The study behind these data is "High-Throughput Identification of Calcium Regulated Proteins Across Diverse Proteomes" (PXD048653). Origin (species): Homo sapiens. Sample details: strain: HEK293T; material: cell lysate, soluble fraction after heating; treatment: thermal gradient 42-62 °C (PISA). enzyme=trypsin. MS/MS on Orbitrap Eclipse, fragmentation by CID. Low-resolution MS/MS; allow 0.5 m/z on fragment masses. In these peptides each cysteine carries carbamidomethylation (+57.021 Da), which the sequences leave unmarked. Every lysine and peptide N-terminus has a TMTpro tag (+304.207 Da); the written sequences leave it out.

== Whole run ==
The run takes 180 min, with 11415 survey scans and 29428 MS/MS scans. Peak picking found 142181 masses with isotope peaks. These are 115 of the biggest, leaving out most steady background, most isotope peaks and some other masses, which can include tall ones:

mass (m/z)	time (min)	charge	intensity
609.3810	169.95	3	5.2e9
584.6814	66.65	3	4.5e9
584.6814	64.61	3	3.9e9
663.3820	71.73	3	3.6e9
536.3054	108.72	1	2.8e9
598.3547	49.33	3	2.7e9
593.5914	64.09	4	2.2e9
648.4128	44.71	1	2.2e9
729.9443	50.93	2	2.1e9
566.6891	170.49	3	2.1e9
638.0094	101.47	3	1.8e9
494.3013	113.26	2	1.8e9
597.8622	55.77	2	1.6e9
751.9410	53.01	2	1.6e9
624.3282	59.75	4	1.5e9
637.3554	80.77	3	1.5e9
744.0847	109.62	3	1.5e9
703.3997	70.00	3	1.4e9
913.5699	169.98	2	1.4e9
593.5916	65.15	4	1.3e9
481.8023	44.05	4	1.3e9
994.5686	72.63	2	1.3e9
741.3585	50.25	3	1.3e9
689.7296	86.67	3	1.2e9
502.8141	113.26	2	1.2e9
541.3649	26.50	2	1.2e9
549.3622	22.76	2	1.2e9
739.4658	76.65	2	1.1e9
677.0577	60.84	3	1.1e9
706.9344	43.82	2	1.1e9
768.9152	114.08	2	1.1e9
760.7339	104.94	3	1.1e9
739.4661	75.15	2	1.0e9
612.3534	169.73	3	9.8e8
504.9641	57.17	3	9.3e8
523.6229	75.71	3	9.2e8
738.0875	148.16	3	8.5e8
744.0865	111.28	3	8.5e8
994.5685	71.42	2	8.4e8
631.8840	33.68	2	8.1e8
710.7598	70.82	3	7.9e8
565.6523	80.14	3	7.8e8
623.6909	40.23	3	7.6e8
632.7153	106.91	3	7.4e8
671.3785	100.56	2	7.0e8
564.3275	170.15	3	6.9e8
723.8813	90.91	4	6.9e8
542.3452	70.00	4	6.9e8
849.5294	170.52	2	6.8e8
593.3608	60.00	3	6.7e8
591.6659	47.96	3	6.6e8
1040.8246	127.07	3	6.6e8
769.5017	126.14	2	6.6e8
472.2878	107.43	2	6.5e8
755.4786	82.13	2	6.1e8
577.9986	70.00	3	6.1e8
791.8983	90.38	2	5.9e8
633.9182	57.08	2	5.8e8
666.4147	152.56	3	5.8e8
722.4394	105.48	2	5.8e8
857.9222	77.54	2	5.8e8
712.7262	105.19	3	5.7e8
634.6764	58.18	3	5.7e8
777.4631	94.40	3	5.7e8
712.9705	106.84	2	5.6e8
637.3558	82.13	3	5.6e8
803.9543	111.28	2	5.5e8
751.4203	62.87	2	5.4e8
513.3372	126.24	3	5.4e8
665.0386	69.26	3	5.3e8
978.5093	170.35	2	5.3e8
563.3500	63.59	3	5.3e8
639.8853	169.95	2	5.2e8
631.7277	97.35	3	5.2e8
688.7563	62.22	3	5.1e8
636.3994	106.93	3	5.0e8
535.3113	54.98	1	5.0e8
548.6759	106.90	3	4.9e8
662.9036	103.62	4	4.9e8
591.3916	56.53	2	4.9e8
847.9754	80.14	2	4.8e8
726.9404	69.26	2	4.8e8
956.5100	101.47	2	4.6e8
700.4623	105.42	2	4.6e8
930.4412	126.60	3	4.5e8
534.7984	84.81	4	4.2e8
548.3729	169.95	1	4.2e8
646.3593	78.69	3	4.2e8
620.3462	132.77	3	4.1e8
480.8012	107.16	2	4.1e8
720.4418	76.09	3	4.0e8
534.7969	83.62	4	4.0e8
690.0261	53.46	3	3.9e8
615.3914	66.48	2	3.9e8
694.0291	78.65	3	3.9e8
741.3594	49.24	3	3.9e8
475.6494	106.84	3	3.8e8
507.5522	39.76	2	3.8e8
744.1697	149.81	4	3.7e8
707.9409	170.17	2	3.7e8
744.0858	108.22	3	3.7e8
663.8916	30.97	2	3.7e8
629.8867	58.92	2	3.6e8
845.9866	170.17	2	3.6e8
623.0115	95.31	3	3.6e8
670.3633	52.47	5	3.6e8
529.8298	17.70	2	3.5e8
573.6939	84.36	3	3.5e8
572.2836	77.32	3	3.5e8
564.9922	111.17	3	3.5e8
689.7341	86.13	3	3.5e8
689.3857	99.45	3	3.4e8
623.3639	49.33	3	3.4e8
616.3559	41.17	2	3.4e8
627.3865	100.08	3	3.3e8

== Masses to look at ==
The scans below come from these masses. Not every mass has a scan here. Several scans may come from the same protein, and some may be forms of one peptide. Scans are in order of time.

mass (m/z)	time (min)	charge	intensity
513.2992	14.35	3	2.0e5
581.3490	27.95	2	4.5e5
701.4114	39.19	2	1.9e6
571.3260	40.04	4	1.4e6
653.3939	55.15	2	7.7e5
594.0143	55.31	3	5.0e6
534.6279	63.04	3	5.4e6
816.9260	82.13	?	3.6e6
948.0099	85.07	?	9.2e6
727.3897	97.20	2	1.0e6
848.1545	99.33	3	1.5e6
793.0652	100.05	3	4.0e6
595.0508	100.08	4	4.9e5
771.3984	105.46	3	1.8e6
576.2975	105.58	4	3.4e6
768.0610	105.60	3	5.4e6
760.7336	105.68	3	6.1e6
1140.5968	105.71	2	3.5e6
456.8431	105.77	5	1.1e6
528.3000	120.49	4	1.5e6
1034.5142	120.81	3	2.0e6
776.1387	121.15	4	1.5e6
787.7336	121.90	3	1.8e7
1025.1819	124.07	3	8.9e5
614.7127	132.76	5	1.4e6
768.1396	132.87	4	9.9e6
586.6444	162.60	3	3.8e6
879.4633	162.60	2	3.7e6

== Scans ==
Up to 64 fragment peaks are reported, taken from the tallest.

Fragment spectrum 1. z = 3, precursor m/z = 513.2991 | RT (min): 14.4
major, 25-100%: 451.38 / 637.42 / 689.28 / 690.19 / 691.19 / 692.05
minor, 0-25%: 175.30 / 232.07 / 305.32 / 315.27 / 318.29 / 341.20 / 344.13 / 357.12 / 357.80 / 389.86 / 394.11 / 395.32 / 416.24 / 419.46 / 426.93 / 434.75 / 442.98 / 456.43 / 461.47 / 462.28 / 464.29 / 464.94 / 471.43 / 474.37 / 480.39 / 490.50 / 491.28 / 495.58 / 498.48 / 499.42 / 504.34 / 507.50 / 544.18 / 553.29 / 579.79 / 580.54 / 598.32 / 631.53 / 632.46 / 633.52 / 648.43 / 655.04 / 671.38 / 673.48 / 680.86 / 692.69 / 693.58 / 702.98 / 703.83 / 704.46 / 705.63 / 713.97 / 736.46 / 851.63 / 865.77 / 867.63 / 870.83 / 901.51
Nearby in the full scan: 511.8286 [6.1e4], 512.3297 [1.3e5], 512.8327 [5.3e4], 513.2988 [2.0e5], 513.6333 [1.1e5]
Proposed peptide: RPEVDGEK
How sure: confident
Alternatives: n/a
Protein: Small ribosomal subunit protein bS1m (MRPS28, Q9Y2Q9)
Peak labels:
mz,ion
451.38,y1
461.47,b1
580.54,y2
637.42,y3
851.63,y5
901.51,b5

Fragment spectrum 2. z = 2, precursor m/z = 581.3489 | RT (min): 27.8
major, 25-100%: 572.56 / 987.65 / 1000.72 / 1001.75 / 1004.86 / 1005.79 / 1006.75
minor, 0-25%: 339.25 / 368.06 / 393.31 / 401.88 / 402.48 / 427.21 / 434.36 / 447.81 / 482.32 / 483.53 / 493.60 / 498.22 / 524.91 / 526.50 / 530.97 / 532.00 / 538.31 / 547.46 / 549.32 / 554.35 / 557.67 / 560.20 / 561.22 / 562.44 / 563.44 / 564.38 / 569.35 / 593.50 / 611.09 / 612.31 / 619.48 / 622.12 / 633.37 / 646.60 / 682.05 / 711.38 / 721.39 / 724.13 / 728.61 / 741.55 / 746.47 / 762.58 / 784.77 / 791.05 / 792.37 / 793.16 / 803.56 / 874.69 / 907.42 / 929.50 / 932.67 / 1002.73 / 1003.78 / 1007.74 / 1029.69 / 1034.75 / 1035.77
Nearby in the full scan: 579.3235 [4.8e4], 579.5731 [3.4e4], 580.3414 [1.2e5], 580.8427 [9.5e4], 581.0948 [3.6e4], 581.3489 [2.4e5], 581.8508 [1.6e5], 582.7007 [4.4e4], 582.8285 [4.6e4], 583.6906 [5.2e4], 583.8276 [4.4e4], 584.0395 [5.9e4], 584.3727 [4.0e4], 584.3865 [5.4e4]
Proposed peptide: EQAIGAIR
How sure: probable
Alternatives: n/a
Protein: UPF0488 protein C8orf33 (C8orf33, Q9H7E9)
Peak labels:
mz,ion
434.36,b1
562.44,b2
572.56,precursor-H2O²⁺
633.37,b3
728.61,y7
746.47,b4
803.56,b5
874.69,b6
987.65,b7

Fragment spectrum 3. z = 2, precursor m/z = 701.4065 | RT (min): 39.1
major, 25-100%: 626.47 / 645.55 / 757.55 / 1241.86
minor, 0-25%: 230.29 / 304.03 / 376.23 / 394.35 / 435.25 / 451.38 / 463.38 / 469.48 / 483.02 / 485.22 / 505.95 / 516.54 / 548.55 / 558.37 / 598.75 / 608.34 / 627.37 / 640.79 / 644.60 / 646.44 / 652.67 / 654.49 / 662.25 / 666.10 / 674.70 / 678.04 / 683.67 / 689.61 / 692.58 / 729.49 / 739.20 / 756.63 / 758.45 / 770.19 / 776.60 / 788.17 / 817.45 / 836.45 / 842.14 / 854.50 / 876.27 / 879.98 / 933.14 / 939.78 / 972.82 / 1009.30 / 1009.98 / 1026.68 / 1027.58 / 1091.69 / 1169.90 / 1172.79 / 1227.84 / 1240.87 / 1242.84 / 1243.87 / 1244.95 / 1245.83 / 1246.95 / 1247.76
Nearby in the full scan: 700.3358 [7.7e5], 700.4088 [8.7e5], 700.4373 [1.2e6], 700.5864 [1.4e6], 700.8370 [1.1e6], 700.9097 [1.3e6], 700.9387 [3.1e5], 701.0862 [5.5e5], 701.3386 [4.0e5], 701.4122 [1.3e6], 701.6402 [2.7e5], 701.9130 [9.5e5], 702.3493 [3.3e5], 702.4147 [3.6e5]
Proposed peptide: ASYMPPK
How sure: confident
Alternatives: n/a
Protein: Mitochondrial enolase superfamily member 1 (ENOSF1, Q7L5Y1)
Peak labels:
mz,ion
376.23,b1
451.38,y1
463.38,b2
548.55,y2
626.47,b3
627.37,b3 13C
645.55,y3
646.44,y3 13C
692.58,precursor-H2O²⁺
729.49,a4
757.55,b4
758.45,b4 13C
776.60,y4
939.78,y5
1026.68,y6
1027.58,y6 13C

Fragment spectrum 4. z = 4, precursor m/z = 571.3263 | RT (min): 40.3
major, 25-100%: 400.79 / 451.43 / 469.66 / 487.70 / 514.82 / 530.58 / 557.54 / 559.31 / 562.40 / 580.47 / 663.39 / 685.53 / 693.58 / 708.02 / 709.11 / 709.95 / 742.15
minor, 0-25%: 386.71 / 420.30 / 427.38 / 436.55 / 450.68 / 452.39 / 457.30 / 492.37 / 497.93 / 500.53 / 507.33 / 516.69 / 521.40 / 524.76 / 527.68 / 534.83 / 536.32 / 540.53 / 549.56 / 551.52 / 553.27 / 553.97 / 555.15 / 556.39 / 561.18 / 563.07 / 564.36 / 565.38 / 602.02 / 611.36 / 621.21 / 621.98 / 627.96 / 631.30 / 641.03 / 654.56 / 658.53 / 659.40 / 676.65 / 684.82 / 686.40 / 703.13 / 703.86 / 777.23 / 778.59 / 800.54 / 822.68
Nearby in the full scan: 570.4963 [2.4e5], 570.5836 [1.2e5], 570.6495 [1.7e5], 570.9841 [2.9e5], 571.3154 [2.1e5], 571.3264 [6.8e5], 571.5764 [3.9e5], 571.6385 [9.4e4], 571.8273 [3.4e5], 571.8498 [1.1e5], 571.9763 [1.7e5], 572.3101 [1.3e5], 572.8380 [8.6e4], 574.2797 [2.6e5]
Proposed peptide: DQDHLDKEIEK
How sure: confident
Alternatives: n/a
Protein: p53 and DNA damage-regulated protein 1 (PDRG1, Q9NUG6)
Peak labels:
mz,ion
400.79,b4²⁺
420.30,b1
451.43,y1
452.39,y1 13C
487.70,b7³⁺
514.82,b6²⁺
580.47,y2
627.96,y5²⁺
663.39,b3
685.53,y6²⁺
693.58,y3
742.15,y7²⁺
800.54,b4
822.68,y4

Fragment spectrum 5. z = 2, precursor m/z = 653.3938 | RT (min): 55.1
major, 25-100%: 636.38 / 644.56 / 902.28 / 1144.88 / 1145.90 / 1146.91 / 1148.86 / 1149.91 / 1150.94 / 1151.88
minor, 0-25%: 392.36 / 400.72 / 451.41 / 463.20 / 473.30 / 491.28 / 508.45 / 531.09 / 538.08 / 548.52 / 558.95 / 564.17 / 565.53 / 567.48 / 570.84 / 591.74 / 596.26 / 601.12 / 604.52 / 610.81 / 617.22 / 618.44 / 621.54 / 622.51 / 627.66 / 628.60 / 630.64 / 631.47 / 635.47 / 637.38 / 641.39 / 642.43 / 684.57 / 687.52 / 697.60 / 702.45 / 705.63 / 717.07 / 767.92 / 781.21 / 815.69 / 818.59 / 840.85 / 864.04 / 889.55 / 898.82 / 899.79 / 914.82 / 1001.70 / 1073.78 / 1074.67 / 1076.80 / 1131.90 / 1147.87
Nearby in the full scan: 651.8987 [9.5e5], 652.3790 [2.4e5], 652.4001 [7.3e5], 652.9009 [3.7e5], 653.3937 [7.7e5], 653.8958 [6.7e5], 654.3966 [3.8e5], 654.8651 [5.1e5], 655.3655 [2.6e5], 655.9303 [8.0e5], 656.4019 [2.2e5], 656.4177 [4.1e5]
Proposed peptide: SVLTLANAGR
How sure: confident
Alternatives: n/a
Protein: Serine/threonine-protein kinase SMG1 (SMG1, Q96Q15)
Peak labels:
mz,ion
392.36,b1
473.30,b2-H2O
491.28,b2
604.52,b3
644.56,precursor-H2O²⁺
684.57,y7-H2O
687.52,b4-H2O
702.45,y7
705.63,b4
815.69,y8
818.59,b5
889.55,b6
914.82,y9
1074.67,b8
1131.90,b9

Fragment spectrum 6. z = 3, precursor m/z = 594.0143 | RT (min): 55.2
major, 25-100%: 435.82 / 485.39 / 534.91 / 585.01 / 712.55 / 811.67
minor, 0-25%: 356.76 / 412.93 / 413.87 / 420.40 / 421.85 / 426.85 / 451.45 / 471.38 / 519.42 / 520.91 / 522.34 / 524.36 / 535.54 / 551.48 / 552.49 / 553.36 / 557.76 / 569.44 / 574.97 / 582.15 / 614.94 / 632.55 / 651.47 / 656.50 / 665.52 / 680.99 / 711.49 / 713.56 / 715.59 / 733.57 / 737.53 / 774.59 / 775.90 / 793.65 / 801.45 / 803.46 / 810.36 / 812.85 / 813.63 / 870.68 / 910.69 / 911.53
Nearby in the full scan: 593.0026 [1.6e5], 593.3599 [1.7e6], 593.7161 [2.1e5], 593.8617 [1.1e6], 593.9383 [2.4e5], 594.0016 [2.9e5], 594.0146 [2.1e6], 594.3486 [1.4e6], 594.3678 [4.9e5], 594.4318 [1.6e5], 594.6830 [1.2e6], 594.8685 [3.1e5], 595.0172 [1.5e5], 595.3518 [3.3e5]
Proposed peptide: DVITHVVCTK
How sure: confident
Alternatives: n/a
Protein: Peptidylprolyl isomerase domain and WD repeat-containing protein 1 (PPWD1, Q96BP3)
Peak labels:
mz,ion
420.40,b1
426.85,b5-H2O²⁺
435.82,b5²⁺
451.45,y1
485.39,b6²⁺
524.36,y6²⁺
534.91,b7²⁺
552.49,y2
553.36,y2 13C
614.94,b8²⁺
632.55,b3
656.50,b9-H2O²⁺
665.52,b9²⁺
680.99,y9²⁺
712.55,y3
713.56,y3 13C
715.59,b4-H2O
733.57,b4
811.67,y4
812.85,y4 13C
870.68,b5
910.69,y5
911.53,y5 13C

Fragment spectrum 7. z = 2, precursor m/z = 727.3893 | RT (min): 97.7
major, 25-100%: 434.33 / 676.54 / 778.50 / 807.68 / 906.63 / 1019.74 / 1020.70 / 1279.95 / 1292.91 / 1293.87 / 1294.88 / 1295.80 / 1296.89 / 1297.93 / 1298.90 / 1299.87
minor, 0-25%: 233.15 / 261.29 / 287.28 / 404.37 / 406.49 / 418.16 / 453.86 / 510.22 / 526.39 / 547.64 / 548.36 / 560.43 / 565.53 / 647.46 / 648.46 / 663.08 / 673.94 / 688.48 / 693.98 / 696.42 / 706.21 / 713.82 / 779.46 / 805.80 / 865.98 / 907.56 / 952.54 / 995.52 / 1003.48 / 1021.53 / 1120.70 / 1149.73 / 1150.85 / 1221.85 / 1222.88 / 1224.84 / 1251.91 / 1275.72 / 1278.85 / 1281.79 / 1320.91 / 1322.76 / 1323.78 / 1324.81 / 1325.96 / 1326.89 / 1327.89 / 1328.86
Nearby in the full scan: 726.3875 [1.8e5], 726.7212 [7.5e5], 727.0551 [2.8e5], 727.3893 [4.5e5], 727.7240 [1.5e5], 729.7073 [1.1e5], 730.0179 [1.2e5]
Proposed peptide: EIEMVIMER
How sure: confident
Alternatives: n/a
Protein: Protein CLEC16A (CLEC16A, Q2KHT3)
Peak labels:
mz,ion
287.28,y2-NH3
406.49,a1
434.33,b1
547.64,b2
548.36,y4
647.46,y5
676.54,b3
778.50,y6
779.46,y6 13C
807.68,b4
906.63,b5
1019.74,b6
1020.70,y8
1021.53,y8 13C
1150.85,b7
1251.91,a8
1279.95,b8

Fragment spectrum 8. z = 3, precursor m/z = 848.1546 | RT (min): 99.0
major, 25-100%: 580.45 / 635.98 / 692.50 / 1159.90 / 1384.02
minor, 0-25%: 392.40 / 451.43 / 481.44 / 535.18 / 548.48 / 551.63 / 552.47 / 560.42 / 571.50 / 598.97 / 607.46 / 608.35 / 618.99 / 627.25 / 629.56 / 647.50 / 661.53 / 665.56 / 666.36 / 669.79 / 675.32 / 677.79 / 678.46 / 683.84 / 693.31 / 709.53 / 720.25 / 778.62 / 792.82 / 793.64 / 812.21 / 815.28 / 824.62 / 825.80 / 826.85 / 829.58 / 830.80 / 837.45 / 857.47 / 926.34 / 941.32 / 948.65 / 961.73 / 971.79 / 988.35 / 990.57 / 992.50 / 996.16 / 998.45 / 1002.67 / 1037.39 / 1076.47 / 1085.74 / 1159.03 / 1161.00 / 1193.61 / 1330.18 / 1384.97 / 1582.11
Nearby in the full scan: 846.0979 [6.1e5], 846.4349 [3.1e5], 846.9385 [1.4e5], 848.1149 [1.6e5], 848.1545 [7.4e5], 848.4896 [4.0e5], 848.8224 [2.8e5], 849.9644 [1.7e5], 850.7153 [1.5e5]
Proposed peptide: SPASPLNNQGIPTPAQLTK
How sure: confident
Alternatives: n/a
Protein: BTB/POZ domain-containing protein KCTD1 (KCTD1, Q719H9)
Peak labels:
mz,ion
392.40,b1
451.43,y1
481.44,y6²⁺
552.47,y2
560.42,b3
580.45,y8²⁺
607.46,b9²⁺
627.25,b10-H2O²⁺
629.56,b4-H2O
635.98,b10²⁺
647.50,b4
665.56,y3
692.50,b11²⁺
793.64,y4
829.58,a6
948.65,y15²⁺
961.73,y6
971.79,b7
996.16,b17²⁺
1076.47,y18²⁺
1085.74,b8
1159.90,y8
1161.00,y8 13C
1384.02,b11
1384.97,b11 13C
1582.11,b13

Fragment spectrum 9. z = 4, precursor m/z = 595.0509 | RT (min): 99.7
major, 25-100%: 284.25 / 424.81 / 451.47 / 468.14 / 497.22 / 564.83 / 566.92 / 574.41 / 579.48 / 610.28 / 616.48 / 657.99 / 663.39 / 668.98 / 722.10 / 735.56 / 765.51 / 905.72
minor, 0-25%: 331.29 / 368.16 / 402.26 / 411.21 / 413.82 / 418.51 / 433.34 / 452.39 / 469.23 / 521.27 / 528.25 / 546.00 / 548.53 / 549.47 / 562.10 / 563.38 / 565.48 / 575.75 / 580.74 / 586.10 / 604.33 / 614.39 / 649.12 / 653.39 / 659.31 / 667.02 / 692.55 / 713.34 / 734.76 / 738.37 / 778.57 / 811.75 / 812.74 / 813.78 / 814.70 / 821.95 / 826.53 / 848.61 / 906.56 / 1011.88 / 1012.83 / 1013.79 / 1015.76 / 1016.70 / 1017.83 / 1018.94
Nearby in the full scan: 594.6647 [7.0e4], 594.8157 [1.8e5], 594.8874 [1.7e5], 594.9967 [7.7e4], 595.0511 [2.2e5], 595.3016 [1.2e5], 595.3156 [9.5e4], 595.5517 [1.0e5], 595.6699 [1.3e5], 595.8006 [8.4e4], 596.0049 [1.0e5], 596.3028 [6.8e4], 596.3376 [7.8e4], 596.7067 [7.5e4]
Proposed peptide: LEGMLSQSVSSQYNM(ox)AGVR
How sure: confident
Alternatives: n/a
Protein: Methylosome subunit pICln (CLNS1A, P54105)
Peak labels:
mz,ion
331.29,y3
402.26,y4
418.51,b1
521.27,y9²⁺
549.47,y5
564.83,y10²⁺
604.33,b3
614.39,y11²⁺
657.99,y12²⁺
663.39,y6
668.98,b10²⁺
722.10,y13²⁺
735.56,b4
765.51,y14²⁺
821.95,y15²⁺
826.53,y7
848.61,b5

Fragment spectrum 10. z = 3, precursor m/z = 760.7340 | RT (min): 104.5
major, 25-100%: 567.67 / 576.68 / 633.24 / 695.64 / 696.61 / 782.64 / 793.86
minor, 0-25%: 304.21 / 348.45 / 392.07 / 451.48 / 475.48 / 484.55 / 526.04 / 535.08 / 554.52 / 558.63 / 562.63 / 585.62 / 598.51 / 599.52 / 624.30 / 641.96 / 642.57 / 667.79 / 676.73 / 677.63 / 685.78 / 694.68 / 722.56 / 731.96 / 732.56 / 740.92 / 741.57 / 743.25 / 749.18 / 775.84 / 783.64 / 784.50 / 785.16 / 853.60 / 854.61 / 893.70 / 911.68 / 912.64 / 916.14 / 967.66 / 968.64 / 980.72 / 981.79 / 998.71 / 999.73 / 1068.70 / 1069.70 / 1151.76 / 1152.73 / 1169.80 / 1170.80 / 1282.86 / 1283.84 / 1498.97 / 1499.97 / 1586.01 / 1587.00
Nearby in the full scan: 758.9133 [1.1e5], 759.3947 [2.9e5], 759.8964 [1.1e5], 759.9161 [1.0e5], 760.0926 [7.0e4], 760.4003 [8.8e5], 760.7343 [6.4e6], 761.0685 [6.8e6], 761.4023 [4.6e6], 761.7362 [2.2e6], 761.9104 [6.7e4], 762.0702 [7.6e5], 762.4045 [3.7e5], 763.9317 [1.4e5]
Proposed peptide: GISCMNTTLSESPFK
How sure: confident
Alternatives: n/a
Protein: Inorganic pyrophosphatase (PPA1, Q15181)
Peak labels:
mz,ion
348.45,y3²⁺
392.07,y4²⁺
451.48,y1
475.48,b2
526.04,b7-H2O²⁺
535.08,b7²⁺
562.63,b3
576.68,b8-H2O²⁺
585.62,b8²⁺
598.51,y2
599.52,y2 13C
633.24,b9-H2O²⁺
641.96,b9²⁺
676.73,b10-H2O²⁺
685.78,b10²⁺
695.64,y3
696.61,y3 13C
722.56,b4
782.64,y4
783.64,y4 13C
793.86,b12²⁺
853.60,b5
854.61,b5 13C
893.70,y5-H2O
911.68,y5
912.64,y5 13C
967.66,b6
968.64,b6 13C
980.72,y6-H2O
981.79,y6-H2O 13C
998.71,y6
999.73,y6 13C
1068.70,b7
1069.70,b7 13C
1151.76,b8-H2O
1169.80,b8
1170.80,b8 13C
1282.86,b9
1283.84,b9 13C
1498.97,b11
1499.97,b11 13C
1586.01,b12
1587.00,b12 13C

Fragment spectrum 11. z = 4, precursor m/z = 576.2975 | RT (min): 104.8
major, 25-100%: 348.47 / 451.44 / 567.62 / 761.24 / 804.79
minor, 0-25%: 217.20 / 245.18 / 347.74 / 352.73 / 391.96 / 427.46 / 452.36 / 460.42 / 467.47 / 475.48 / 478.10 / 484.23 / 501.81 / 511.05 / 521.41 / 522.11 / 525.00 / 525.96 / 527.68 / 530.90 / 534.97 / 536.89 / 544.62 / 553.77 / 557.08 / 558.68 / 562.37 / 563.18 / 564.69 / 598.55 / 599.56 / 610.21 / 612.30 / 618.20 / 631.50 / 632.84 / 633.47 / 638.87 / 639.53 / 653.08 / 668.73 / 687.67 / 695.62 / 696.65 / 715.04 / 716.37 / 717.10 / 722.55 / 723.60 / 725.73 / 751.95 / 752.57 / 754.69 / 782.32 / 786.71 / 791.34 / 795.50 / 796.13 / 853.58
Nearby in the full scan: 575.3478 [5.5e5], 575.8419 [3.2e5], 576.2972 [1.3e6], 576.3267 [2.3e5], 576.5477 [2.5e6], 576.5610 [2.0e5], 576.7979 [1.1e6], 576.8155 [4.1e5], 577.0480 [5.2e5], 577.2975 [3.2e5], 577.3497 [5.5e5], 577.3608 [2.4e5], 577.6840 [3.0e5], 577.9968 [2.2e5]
Relative to scan 10, this peptide measures about 21.98 Da heavier. The peaks in common include that scan's b4, b5, b7²⁺, y1, y2, y3, y3²⁺ and y4²⁺. Moved by the same mass, divided by the ion's charge: that scan's b12²⁺ to 804.79.
Proposed peptide: GISCMNTTLSESPFK with a sodium ion in place of a proton (+21.982 Da) (unlocalised)
How sure: probable
Alternatives: n/a
Protein: Inorganic pyrophosphatase (PPA1, Q15181)
Peak labels:
mz,ion
348.47,y3²⁺
391.96,y4²⁺
451.44,y1
452.36,y1 13C
475.48,b2
534.97,b7²⁺
562.37,b3
567.62,y7²⁺
598.55,y2
599.56,y2 13C
618.20,y8²⁺
668.73,y9²⁺
695.62,y3
722.55,b4
723.60,b4 13C
725.73,y10²⁺
761.24,b11²⁺
795.50,b12-H2O²⁺
804.79,b12²⁺
853.58,b5

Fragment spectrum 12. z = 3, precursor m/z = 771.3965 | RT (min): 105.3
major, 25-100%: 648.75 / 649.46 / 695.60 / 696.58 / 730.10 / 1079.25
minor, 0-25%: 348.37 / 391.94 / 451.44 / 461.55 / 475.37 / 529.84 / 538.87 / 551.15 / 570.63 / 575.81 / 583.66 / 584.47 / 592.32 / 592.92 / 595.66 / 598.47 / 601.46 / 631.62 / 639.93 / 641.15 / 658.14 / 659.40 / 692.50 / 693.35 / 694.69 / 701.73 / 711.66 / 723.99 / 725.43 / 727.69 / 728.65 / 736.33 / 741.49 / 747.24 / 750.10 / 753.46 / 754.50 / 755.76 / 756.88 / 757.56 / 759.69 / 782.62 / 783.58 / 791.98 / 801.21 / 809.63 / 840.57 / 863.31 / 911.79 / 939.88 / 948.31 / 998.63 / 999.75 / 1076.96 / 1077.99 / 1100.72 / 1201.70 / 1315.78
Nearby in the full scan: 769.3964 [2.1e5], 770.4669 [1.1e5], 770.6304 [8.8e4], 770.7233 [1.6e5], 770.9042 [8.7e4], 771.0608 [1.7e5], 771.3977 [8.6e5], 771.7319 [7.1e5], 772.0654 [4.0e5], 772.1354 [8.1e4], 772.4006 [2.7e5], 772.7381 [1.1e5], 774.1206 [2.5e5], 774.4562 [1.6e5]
Relative to scan 10, the neutral mass is about 31.99 Da heavier. Shared peaks include scan 10's b2, y1, y2, y3, y3²⁺, y4, y4²⁺ and y6. Moved by the same mass, divided by the ion's charge: that scan's b7 to 1100.72, b7²⁺ to 551.15, b8 to 1201.70, b8²⁺ to 601.46, b9²⁺ to 658.14.
Proposed peptide: GISCM(diox)NTTLSESPFK
How sure: likely
Alternatives: n/a
Protein: Inorganic pyrophosphatase (PPA1, Q15181), if the peptide is right
Peak labels:
mz,ion
348.37,y3²⁺
391.94,y4²⁺
451.44,y1
475.37,b2
551.15,b7²⁺
592.32,b8-H2O²⁺
598.47,y2
601.46,b8²⁺
648.75,y9-H2O²⁺ or b9-H2O²⁺
658.14,b9²⁺
692.50,b10-H2O²⁺
695.60,y3
696.58,y3 13C
701.73,b10²⁺
782.62,y4
783.58,y4 13C
809.63,b12²⁺
998.63,y6
999.75,y6 13C
1100.72,b7
1201.70,b8

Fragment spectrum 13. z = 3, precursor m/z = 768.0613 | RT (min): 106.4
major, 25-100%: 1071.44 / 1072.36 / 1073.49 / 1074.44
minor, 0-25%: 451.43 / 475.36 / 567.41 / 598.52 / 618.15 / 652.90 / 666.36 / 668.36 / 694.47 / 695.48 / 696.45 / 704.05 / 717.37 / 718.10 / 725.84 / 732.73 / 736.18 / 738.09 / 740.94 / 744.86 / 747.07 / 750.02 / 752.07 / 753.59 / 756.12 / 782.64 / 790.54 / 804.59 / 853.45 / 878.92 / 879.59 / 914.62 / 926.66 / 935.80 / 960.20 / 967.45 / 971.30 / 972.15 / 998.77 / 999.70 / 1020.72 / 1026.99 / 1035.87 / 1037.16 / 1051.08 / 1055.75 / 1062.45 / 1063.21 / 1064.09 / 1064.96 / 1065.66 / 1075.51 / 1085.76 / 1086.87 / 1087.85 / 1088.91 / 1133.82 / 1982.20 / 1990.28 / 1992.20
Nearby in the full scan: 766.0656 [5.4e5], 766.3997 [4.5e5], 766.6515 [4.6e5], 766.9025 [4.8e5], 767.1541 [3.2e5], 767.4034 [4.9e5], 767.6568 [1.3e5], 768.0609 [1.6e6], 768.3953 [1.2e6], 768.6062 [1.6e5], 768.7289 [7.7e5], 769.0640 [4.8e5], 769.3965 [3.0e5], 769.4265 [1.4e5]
Proposed peptide: GISCMNTTLSESPFK plus a sodium ion in place of a proton (+21.982 Da), site not determined
How sure: possible
Alternatives: n/a
Protein: Inorganic pyrophosphatase (PPA1, Q15181), if the peptide is right
Peak labels:
mz,ion
451.43,y1
475.36,b2
567.41,y7²⁺
598.52,y2
618.15,y8²⁺
668.36,y9²⁺
694.47,a4
695.48,y3
752.07,b11-H2O²⁺
782.64,y4
804.59,b12²⁺
853.45,b5
914.62,y13²⁺
926.66,b14²⁺
967.45,b6
971.30,y14²⁺
1020.72,y6
1133.82,y7

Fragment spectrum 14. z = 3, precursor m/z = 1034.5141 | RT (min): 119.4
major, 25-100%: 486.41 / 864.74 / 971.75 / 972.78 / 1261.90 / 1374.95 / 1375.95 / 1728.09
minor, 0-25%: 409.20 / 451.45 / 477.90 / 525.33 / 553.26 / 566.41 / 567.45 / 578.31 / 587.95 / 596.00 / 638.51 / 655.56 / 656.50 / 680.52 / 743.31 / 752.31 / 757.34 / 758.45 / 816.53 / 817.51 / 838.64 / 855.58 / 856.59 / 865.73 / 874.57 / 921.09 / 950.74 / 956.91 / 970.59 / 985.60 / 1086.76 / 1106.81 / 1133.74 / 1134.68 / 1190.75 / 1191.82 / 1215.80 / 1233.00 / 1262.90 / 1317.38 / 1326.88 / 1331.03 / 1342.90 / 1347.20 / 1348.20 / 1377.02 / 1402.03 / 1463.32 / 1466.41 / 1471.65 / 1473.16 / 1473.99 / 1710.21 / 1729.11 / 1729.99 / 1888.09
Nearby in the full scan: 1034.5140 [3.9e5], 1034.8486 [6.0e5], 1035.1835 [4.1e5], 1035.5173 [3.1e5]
Proposed peptide: GYIW(diox)NYGAIPQTWEDPGHNDK
How sure: probable
Alternatives: n/a
Protein: Inorganic pyrophosphatase (PPA1, Q15181)
Peak labels:
mz,ion
451.45,y1
486.41,y6²⁺
525.33,b2
566.41,y2
567.45,b6²⁺
638.51,b3
680.52,y3
752.31,y10²⁺
817.51,y4
838.64,b4-H2O
855.58,y12-H2O²⁺
856.59,b4
864.74,y12²⁺
874.57,y5
921.09,y13²⁺
956.91,y14²⁺
970.59,b5
971.75,y6
972.78,y6 13C
1086.76,y7
1133.74,b6
1190.75,b7
1191.82,b7 13C
1215.80,y8
1233.00,y18²⁺
1261.90,b8
1262.90,b8 13C
1317.38,b20-H2O²⁺
1374.95,b9
1375.95,b9 13C
1402.03,y9
1728.09,y12
1729.11,y12 13C

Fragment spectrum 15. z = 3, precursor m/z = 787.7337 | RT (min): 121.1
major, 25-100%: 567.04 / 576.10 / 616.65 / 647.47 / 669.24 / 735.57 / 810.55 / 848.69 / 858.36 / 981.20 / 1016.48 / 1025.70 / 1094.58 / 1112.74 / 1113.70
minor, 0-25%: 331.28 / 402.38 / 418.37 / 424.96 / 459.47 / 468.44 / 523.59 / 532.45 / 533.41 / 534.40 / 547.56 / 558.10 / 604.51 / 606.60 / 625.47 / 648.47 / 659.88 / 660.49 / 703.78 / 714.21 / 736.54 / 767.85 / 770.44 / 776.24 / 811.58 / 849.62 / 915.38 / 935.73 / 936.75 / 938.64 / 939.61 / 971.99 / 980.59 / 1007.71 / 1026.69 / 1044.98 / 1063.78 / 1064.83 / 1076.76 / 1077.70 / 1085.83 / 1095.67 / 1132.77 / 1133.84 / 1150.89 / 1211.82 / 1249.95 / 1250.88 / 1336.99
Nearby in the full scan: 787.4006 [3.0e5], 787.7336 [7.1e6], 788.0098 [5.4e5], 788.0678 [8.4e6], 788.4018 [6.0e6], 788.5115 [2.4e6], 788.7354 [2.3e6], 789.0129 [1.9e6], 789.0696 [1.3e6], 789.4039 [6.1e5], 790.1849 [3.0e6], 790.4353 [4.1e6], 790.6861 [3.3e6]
Compared with scan 9, this peptide measures about 16.00 Da lighter. Recurring here: that scan's b1, b3, b4, b5, b10²⁺, y3 and y4. Moved by the same mass, divided by the ion's charge: scan 9's y5 to 533.41, y6 to 647.47, y7 to 810.55, y11²⁺ to 606.60, y13²⁺ to 714.21.
Proposed peptide: LEGMLSQSVSSQYNMAGVR
How sure: confident
Alternatives: n/a
Protein: Methylosome subunit pICln (CLNS1A, P54105)
Peak labels:
mz,ion
331.28,y3
402.38,y4
418.37,b1
424.96,b5²⁺
468.44,b6²⁺
532.45,b7²⁺
533.41,y5
534.40,y5 13C
547.56,b2
576.10,b8²⁺
604.51,b3
606.60,y11²⁺
616.65,b9-H2O²⁺
625.47,b9²⁺
647.47,y6
648.47,y6 13C
669.24,b10²⁺
714.21,y13²⁺
735.57,b4
736.54,b4 13C
810.55,y7
811.58,y7 13C
848.69,b5
849.62,b5 13C
858.36,b13²⁺
915.38,b14²⁺
935.73,b6
936.75,b6 13C
938.64,y8
939.61,y8 13C
980.59,b15²⁺
1016.48,b16²⁺
1025.70,y9
1026.69,y9 13C
1044.98,b17²⁺
1063.78,b7
1064.83,b7 13C
1112.74,y10
1113.70,y10 13C
1132.77,b8-H2O
1150.89,b8
1211.82,y11
1249.95,b9
1250.88,b9 13C
1336.99,b10

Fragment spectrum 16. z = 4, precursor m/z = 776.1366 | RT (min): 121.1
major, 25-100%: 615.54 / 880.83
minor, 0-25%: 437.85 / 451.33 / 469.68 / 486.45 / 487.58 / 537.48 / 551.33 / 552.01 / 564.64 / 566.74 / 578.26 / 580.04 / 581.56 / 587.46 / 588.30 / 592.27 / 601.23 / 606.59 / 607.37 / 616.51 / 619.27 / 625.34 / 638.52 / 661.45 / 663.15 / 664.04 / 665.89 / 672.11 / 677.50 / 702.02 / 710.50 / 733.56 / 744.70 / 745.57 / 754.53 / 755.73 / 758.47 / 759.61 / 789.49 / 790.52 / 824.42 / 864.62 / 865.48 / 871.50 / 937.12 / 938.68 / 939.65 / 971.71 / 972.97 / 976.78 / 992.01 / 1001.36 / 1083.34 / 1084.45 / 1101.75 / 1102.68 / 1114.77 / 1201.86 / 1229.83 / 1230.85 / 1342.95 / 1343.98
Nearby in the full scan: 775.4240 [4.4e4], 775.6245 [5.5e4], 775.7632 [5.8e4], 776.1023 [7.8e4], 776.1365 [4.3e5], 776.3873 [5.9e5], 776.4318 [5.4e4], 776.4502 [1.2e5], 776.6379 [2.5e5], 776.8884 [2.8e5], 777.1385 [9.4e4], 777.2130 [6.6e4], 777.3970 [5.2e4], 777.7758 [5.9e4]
Same neutral mass as scan 14, in a different charge state, but 2 min later. A modification may sit on another residue here, which would move the fragments between the two sites. Recurring here: scan 14's b3, y6 and y6²⁺.
Proposed peptide: GYIWNYGAIPQTW(diox)EDPGHNDK
How sure: likely
Alternatives: n/a
Protein: Inorganic pyrophosphatase (PPA1, Q15181), if the peptide is right
Peak labels:
mz,ion
486.45,y6²⁺
580.04,b7²⁺
587.46,y12³⁺
615.54,b8²⁺
638.52,b3
672.11,b9²⁺
824.42,b4
880.83,y12²⁺
937.12,y13²⁺
938.68,b5
939.65,b5 13C
971.71,y6
1001.36,y15²⁺
1229.83,b8
1230.85,b8 13C
1342.95,b9
1343.98,b9 13C

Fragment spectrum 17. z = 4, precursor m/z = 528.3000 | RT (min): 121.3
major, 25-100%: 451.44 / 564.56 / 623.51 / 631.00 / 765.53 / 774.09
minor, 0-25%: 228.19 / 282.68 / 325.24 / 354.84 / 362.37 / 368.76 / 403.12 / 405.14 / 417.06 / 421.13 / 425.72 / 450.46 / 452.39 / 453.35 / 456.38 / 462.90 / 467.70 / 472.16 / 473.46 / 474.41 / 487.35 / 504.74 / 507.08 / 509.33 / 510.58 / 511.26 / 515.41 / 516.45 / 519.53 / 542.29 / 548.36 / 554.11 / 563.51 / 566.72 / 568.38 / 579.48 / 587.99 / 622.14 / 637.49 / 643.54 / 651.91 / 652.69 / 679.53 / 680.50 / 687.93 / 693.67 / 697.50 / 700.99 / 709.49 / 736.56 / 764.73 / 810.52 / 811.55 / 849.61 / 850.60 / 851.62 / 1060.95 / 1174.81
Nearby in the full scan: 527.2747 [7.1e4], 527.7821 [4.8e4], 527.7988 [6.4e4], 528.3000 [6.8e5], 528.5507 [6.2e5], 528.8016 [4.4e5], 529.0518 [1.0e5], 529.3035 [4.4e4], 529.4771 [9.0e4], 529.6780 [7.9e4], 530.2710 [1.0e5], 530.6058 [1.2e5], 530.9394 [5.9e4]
Proposed peptide: GFNLNPLNQDELK
How sure: confident
Alternatives: n/a
Protein: p53 and DNA damage-regulated protein 1 (PDRG1, Q9NUG6)
Peak labels:
mz,ion
282.68,y2²⁺
362.37,b1
451.44,y1
452.39,y1 13C
509.33,b2
564.56,y2
587.99,b8²⁺
622.14,y8-H2O²⁺
623.51,b3
631.00,y8²⁺
651.91,b9²⁺
687.93,y9²⁺
693.67,y3
709.49,b10²⁺
736.56,b4
774.09,b11²⁺
850.60,b5
851.62,b5 13C
1174.81,b8

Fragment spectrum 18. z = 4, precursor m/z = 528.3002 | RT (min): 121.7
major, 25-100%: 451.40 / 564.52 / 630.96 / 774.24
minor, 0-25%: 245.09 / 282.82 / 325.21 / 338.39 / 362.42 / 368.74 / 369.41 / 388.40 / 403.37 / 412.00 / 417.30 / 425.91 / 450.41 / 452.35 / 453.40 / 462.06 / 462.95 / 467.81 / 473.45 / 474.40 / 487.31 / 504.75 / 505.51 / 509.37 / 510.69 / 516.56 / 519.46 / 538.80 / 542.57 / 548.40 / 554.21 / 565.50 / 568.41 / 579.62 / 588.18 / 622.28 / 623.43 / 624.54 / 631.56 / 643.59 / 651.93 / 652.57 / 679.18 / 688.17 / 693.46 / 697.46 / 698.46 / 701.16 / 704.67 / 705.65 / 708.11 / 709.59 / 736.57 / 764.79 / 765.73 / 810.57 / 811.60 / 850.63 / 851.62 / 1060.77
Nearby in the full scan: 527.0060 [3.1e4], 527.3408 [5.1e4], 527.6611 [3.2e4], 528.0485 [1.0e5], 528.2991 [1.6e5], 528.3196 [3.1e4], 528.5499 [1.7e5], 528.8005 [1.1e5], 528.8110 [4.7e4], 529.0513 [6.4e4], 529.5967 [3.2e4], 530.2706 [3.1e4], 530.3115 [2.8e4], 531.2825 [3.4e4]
Same precursor as scan 17 and at about the same time. Shared peaks include that scan's b10²⁺, b11²⁺, y1, y2, y2²⁺, y3, y8²⁺ and y9²⁺.
Proposed peptide: GFNLNPLNQDELK
How sure: confident
Alternatives: n/a
Protein: p53 and DNA damage-regulated protein 1 (PDRG1, Q9NUG6)
Peak labels:
mz,ion
282.82,y2²⁺
362.42,b1
425.91,b5²⁺
451.40,y1
452.35,y1 13C
509.37,b2
564.52,y2
565.50,y2 13C
623.43,b3
624.54,b3 13C
630.96,y8²⁺
651.93,b9²⁺
688.17,y9²⁺
693.46,y3
709.59,b10²⁺
736.57,b4
774.24,b11²⁺
850.63,b5
851.62,b5 13C
1060.77,b7

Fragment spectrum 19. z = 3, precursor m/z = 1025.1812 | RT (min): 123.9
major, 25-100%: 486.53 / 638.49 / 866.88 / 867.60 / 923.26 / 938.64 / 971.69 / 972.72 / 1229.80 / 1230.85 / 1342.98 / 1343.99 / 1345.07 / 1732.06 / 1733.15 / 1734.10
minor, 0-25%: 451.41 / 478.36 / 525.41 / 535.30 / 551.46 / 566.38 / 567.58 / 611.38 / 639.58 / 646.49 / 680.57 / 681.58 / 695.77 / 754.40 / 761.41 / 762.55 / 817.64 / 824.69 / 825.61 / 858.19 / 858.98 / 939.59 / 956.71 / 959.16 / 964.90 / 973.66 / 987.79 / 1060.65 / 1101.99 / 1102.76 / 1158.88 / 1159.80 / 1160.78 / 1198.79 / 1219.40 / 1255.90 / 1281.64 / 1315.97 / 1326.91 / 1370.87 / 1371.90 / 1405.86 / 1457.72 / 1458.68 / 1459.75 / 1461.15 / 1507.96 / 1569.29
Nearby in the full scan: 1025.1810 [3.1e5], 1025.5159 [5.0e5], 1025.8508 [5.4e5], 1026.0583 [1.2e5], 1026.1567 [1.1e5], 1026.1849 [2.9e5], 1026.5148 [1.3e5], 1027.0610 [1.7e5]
Relative to scan 14, the neutral mass is about 28.00 Da lighter. Shared peaks include scan 14's b2, b3, y1, y2, y3, y4, y6 and y6²⁺.
Proposed peptide: GYIWNYGAIPQTW(kyn)EDPGHNDK
How sure: likely
Alternatives: n/a
Protein: Inorganic pyrophosphatase (PPA1, Q15181), if the peptide is right
Peak labels:
mz,ion
451.41,y1
486.53,y6²⁺
525.41,b2
551.46,b6²⁺
566.38,y2
638.49,b3
639.58,b3 13C
680.57,y3
681.58,y3 13C
817.64,y4
824.69,b4
866.88,y12²⁺
923.26,y13²⁺
938.64,b5
939.59,b5 13C
971.69,y6
972.72,y6 13C
1158.88,b7
1159.80,b7 13C
1198.79,y8-NH3
1229.80,b8
1342.98,b9
1343.99,b9 13C
1405.86,y9
1732.06,y12
1733.15,y12 13C

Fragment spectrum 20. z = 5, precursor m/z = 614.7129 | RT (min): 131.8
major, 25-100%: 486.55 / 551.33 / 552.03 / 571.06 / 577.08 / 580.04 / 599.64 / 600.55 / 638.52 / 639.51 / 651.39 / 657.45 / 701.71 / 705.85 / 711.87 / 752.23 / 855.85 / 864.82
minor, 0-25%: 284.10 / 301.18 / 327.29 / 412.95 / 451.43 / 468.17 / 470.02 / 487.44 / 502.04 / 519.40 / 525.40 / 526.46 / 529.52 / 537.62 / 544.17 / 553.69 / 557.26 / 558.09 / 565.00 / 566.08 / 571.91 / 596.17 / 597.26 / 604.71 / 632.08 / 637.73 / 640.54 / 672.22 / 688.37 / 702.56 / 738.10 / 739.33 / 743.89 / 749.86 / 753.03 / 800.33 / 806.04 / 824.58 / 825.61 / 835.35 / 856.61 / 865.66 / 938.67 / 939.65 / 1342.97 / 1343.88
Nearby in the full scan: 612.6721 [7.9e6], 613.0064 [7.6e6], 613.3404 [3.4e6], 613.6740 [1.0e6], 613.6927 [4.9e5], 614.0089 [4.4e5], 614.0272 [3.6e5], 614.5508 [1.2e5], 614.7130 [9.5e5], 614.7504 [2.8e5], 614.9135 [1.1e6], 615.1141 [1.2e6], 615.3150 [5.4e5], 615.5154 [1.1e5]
Against scan 14, this peptide measures about 31.99 Da lighter. Shared peaks include that scan's b2, b3, y1, y6²⁺, y10²⁺ and y12²⁺. Shifted by that mass, divided by the ion's charge: that scan's b4 to 824.58, b5 to 938.67, b6²⁺ to 551.33.
Proposed peptide: GYIWNYGAIPQTWEDPGHNDK
How sure: confident
Alternatives: n/a
Protein: Inorganic pyrophosphatase (PPA1, Q15181)
Peak labels:
mz,ion
412.95,b4²⁺
451.43,y1
486.55,y6²⁺
525.40,b2
526.46,b2 13C
551.33,b6²⁺
577.08,y12³⁺
580.04,b7²⁺
638.52,b3
639.51,b3 13C
657.45,y15³⁺
701.71,y9²⁺
752.23,y10²⁺
800.33,y4-NH3
824.58,b4
825.61,b4 13C
835.35,b12²⁺
864.82,y12²⁺
938.67,b5
939.65,b5 13C

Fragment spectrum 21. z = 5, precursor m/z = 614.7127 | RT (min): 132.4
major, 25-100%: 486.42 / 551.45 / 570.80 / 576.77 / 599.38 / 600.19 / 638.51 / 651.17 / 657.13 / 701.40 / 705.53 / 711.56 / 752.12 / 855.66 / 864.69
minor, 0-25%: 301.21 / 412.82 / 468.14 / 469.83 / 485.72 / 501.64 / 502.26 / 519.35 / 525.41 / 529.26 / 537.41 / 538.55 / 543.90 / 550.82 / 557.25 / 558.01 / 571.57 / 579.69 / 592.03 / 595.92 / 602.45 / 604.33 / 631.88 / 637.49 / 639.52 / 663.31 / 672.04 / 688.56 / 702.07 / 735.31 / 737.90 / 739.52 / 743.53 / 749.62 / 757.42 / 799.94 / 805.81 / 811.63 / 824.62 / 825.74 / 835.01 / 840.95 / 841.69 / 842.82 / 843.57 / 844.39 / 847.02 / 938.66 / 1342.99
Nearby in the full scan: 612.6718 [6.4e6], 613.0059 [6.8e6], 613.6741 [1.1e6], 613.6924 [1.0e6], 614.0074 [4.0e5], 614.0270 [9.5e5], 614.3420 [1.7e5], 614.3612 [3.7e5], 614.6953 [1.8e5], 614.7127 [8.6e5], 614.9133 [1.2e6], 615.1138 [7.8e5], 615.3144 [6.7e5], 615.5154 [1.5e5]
Same precursor as scan 20. Recurring here: scan 20's b6²⁺, b12²⁺, y6²⁺, y9²⁺, y10²⁺, y12²⁺, y12³⁺ and y15³⁺.
Proposed peptide: GYIWNYGAIPQTWEDPGHNDK
How sure: confident
Alternatives: n/a
Protein: Inorganic pyrophosphatase (PPA1, Q15181)
Peak labels:
mz,ion
486.42,y6²⁺
525.41,b2
543.90,y7²⁺
551.45,b6²⁺
576.77,y12³⁺
638.51,b3
639.52,b3 13C
657.13,y15³⁺
701.40,y9²⁺
711.56,b10-H2O²⁺ or y16³⁺
749.62,y17³⁺
752.12,y10²⁺
811.63,y18³⁺
824.62,b4
825.74,b4 13C
835.01,b12²⁺
855.66,y12-H2O²⁺
864.69,y12²⁺
938.66,b5
1342.99,b9

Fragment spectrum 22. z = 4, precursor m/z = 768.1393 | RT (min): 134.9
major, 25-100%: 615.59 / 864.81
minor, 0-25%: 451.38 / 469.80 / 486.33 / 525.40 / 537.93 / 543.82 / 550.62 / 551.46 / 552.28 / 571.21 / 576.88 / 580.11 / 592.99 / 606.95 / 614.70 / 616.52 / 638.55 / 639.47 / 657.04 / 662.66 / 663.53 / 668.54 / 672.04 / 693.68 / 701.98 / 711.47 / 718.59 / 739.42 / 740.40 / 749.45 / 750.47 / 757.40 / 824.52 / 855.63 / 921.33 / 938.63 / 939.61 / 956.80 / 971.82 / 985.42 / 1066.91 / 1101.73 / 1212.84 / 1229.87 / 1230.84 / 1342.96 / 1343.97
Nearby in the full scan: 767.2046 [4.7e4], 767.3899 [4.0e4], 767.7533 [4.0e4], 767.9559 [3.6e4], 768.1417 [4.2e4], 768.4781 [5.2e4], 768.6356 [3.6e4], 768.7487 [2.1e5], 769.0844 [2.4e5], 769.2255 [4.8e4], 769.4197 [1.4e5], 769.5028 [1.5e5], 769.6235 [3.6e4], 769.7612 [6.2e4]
Same neutral mass as scan 20, at another charge, but 3 min later. Recurring here: scan 20's b3, b4, b5, b6²⁺, b7²⁺, y6²⁺, y12²⁺ and y12³⁺.
Proposed peptide: GYIWNYGAIPQTWEDPGHNDK
How sure: confident
Alternatives: n/a
Protein: Inorganic pyrophosphatase (PPA1, Q15181)
Peak labels:
mz,ion
486.33,y6²⁺
551.46,b6²⁺
576.88,y12³⁺
580.11,b7²⁺
614.70,y13³⁺
615.59,b8²⁺
638.55,b3
639.47,b3 13C
672.04,b9²⁺
824.52,b4
855.63,y12-H2O²⁺
864.81,y12²⁺
921.33,y13²⁺
938.63,b5
939.61,b5 13C
956.80,y14²⁺
971.82,y6
985.42,y15²⁺
1066.91,y16²⁺
1229.87,b8
1230.84,b8 13C
1342.96,b9
1343.97,b9 13C

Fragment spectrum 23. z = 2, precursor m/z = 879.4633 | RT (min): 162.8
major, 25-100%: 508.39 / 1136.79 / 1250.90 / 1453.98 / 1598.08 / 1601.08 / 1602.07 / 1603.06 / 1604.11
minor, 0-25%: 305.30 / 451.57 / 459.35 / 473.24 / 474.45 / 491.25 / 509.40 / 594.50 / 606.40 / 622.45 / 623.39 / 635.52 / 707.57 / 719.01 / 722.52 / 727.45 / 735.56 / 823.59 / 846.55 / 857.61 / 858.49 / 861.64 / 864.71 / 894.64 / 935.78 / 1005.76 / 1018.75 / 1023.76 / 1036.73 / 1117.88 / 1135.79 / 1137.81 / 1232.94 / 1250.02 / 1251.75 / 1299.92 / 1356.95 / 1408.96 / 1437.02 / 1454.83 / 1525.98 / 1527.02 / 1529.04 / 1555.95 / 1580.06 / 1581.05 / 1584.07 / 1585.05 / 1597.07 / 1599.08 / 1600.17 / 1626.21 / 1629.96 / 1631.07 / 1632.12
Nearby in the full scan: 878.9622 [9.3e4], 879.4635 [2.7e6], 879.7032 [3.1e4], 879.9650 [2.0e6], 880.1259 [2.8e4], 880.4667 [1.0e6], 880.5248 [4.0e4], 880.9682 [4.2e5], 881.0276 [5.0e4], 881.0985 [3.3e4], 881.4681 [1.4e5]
Proposed peptide: PGYLEATVDWFR
How sure: confident
Alternatives: n/a
Protein: Inorganic pyrophosphatase (PPA1, Q15181)
Peak labels:
mz,ion
305.30,y2-NH3
459.35,b2
508.39,y3
509.40,y3 13C
594.50,a3
606.40,y4-NH3
622.45,b3
707.57,a4
722.52,y5
735.56,b4
823.59,y6
846.55,b5-H2O
864.71,b5
894.64,y7
935.78,b6
1005.76,y8-H2O
1018.75,b7-H2O
1023.76,y8
1036.73,b7
1117.88,b8-H2O
1135.79,b8
1136.79,y9
1137.81,y9 13C
1232.94,b9-H2O
1250.90,b9
1251.75,b9 13C
1299.92,y10
1356.95,y11
1408.96,a10
1437.02,b10
1555.95,a11
1584.07,b11
1585.05,b11 13C

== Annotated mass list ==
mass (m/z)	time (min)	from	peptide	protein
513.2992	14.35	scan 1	RPEVDGEK	MRPS28
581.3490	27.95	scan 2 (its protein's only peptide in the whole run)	EQAIGAIR	C8orf33 (rests on one peptide)
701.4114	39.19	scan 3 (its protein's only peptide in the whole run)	ASYMPPK	ENOSF1 (rests on one peptide)
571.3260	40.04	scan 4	DQDHLDKEIEK	PDRG1
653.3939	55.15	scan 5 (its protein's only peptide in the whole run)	SVLTLANAGR	SMG1 (rests on one peptide)
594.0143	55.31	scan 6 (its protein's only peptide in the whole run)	DVITHVVCTK	PPWD1 (rests on one peptide)
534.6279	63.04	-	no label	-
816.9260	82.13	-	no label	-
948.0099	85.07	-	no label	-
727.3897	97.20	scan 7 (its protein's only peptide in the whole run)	EIEMVIMER	CLEC16A (rests on one peptide)
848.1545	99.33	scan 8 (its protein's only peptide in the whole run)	SPASPLNNQGIPTPAQLTK	KCTD1 (rests on one peptide)
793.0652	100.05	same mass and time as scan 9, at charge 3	LEGMLSQSVSSQYNM(ox)AGVR	CLNS1A
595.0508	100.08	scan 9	LEGMLSQSVSSQYNM(ox)AGVR	CLNS1A
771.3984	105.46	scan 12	GISCM(diox)NTTLSESPFK (uncertain)	PPA1, if the peptide is right
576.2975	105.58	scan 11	GISCMNTTLSESPFK + a sodium ion in place of a proton (+21.982 Da) (site open)	PPA1
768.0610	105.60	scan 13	GISCMNTTLSESPFK and a sodium ion in place of a proton (+21.982 Da), position not fixed by the fragments (only a guess)	PPA1, if the peptide is right
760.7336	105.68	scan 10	GISCMNTTLSESPFK	PPA1
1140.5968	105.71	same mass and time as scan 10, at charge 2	GISCMNTTLSESPFK	PPA1
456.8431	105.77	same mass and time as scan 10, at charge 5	GISCMNTTLSESPFK	PPA1
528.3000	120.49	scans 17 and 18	GFNLNPLNQDELK	PDRG1
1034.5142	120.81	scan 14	GYIW(diox)NYGAIPQTWEDPGHNDK	PPA1
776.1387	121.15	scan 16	GYIWNYGAIPQTW(diox)EDPGHNDK (uncertain)	PPA1, if the peptide is right
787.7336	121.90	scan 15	LEGMLSQSVSSQYNMAGVR	CLNS1A
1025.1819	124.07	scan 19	GYIWNYGAIPQTW(kyn)EDPGHNDK (uncertain)	PPA1, if the peptide is right
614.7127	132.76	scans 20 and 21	GYIWNYGAIPQTWEDPGHNDK	PPA1
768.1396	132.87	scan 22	GYIWNYGAIPQTWEDPGHNDK	PPA1
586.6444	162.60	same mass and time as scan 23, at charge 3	PGYLEATVDWFR	PPA1
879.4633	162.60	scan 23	PGYLEATVDWFR	PPA1

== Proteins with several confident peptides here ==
- Scans 4, 17 and 18: 2 peptides of p53 and DNA damage-regulated protein 1 (PDRG1, Q9NUG6). These scans cover residues 80-90 and 113-125 of its 133 residues.
- Scans 10, 11, 14, 20, 21, 22 and 23: 3 peptides of Inorganic pyrophosphatase (PPA1, Q15181). These scans cover residues 89-109, 180-191 and 239-253 of its 289 residues. Scans 12, 13, 16 and 19 may belong here too.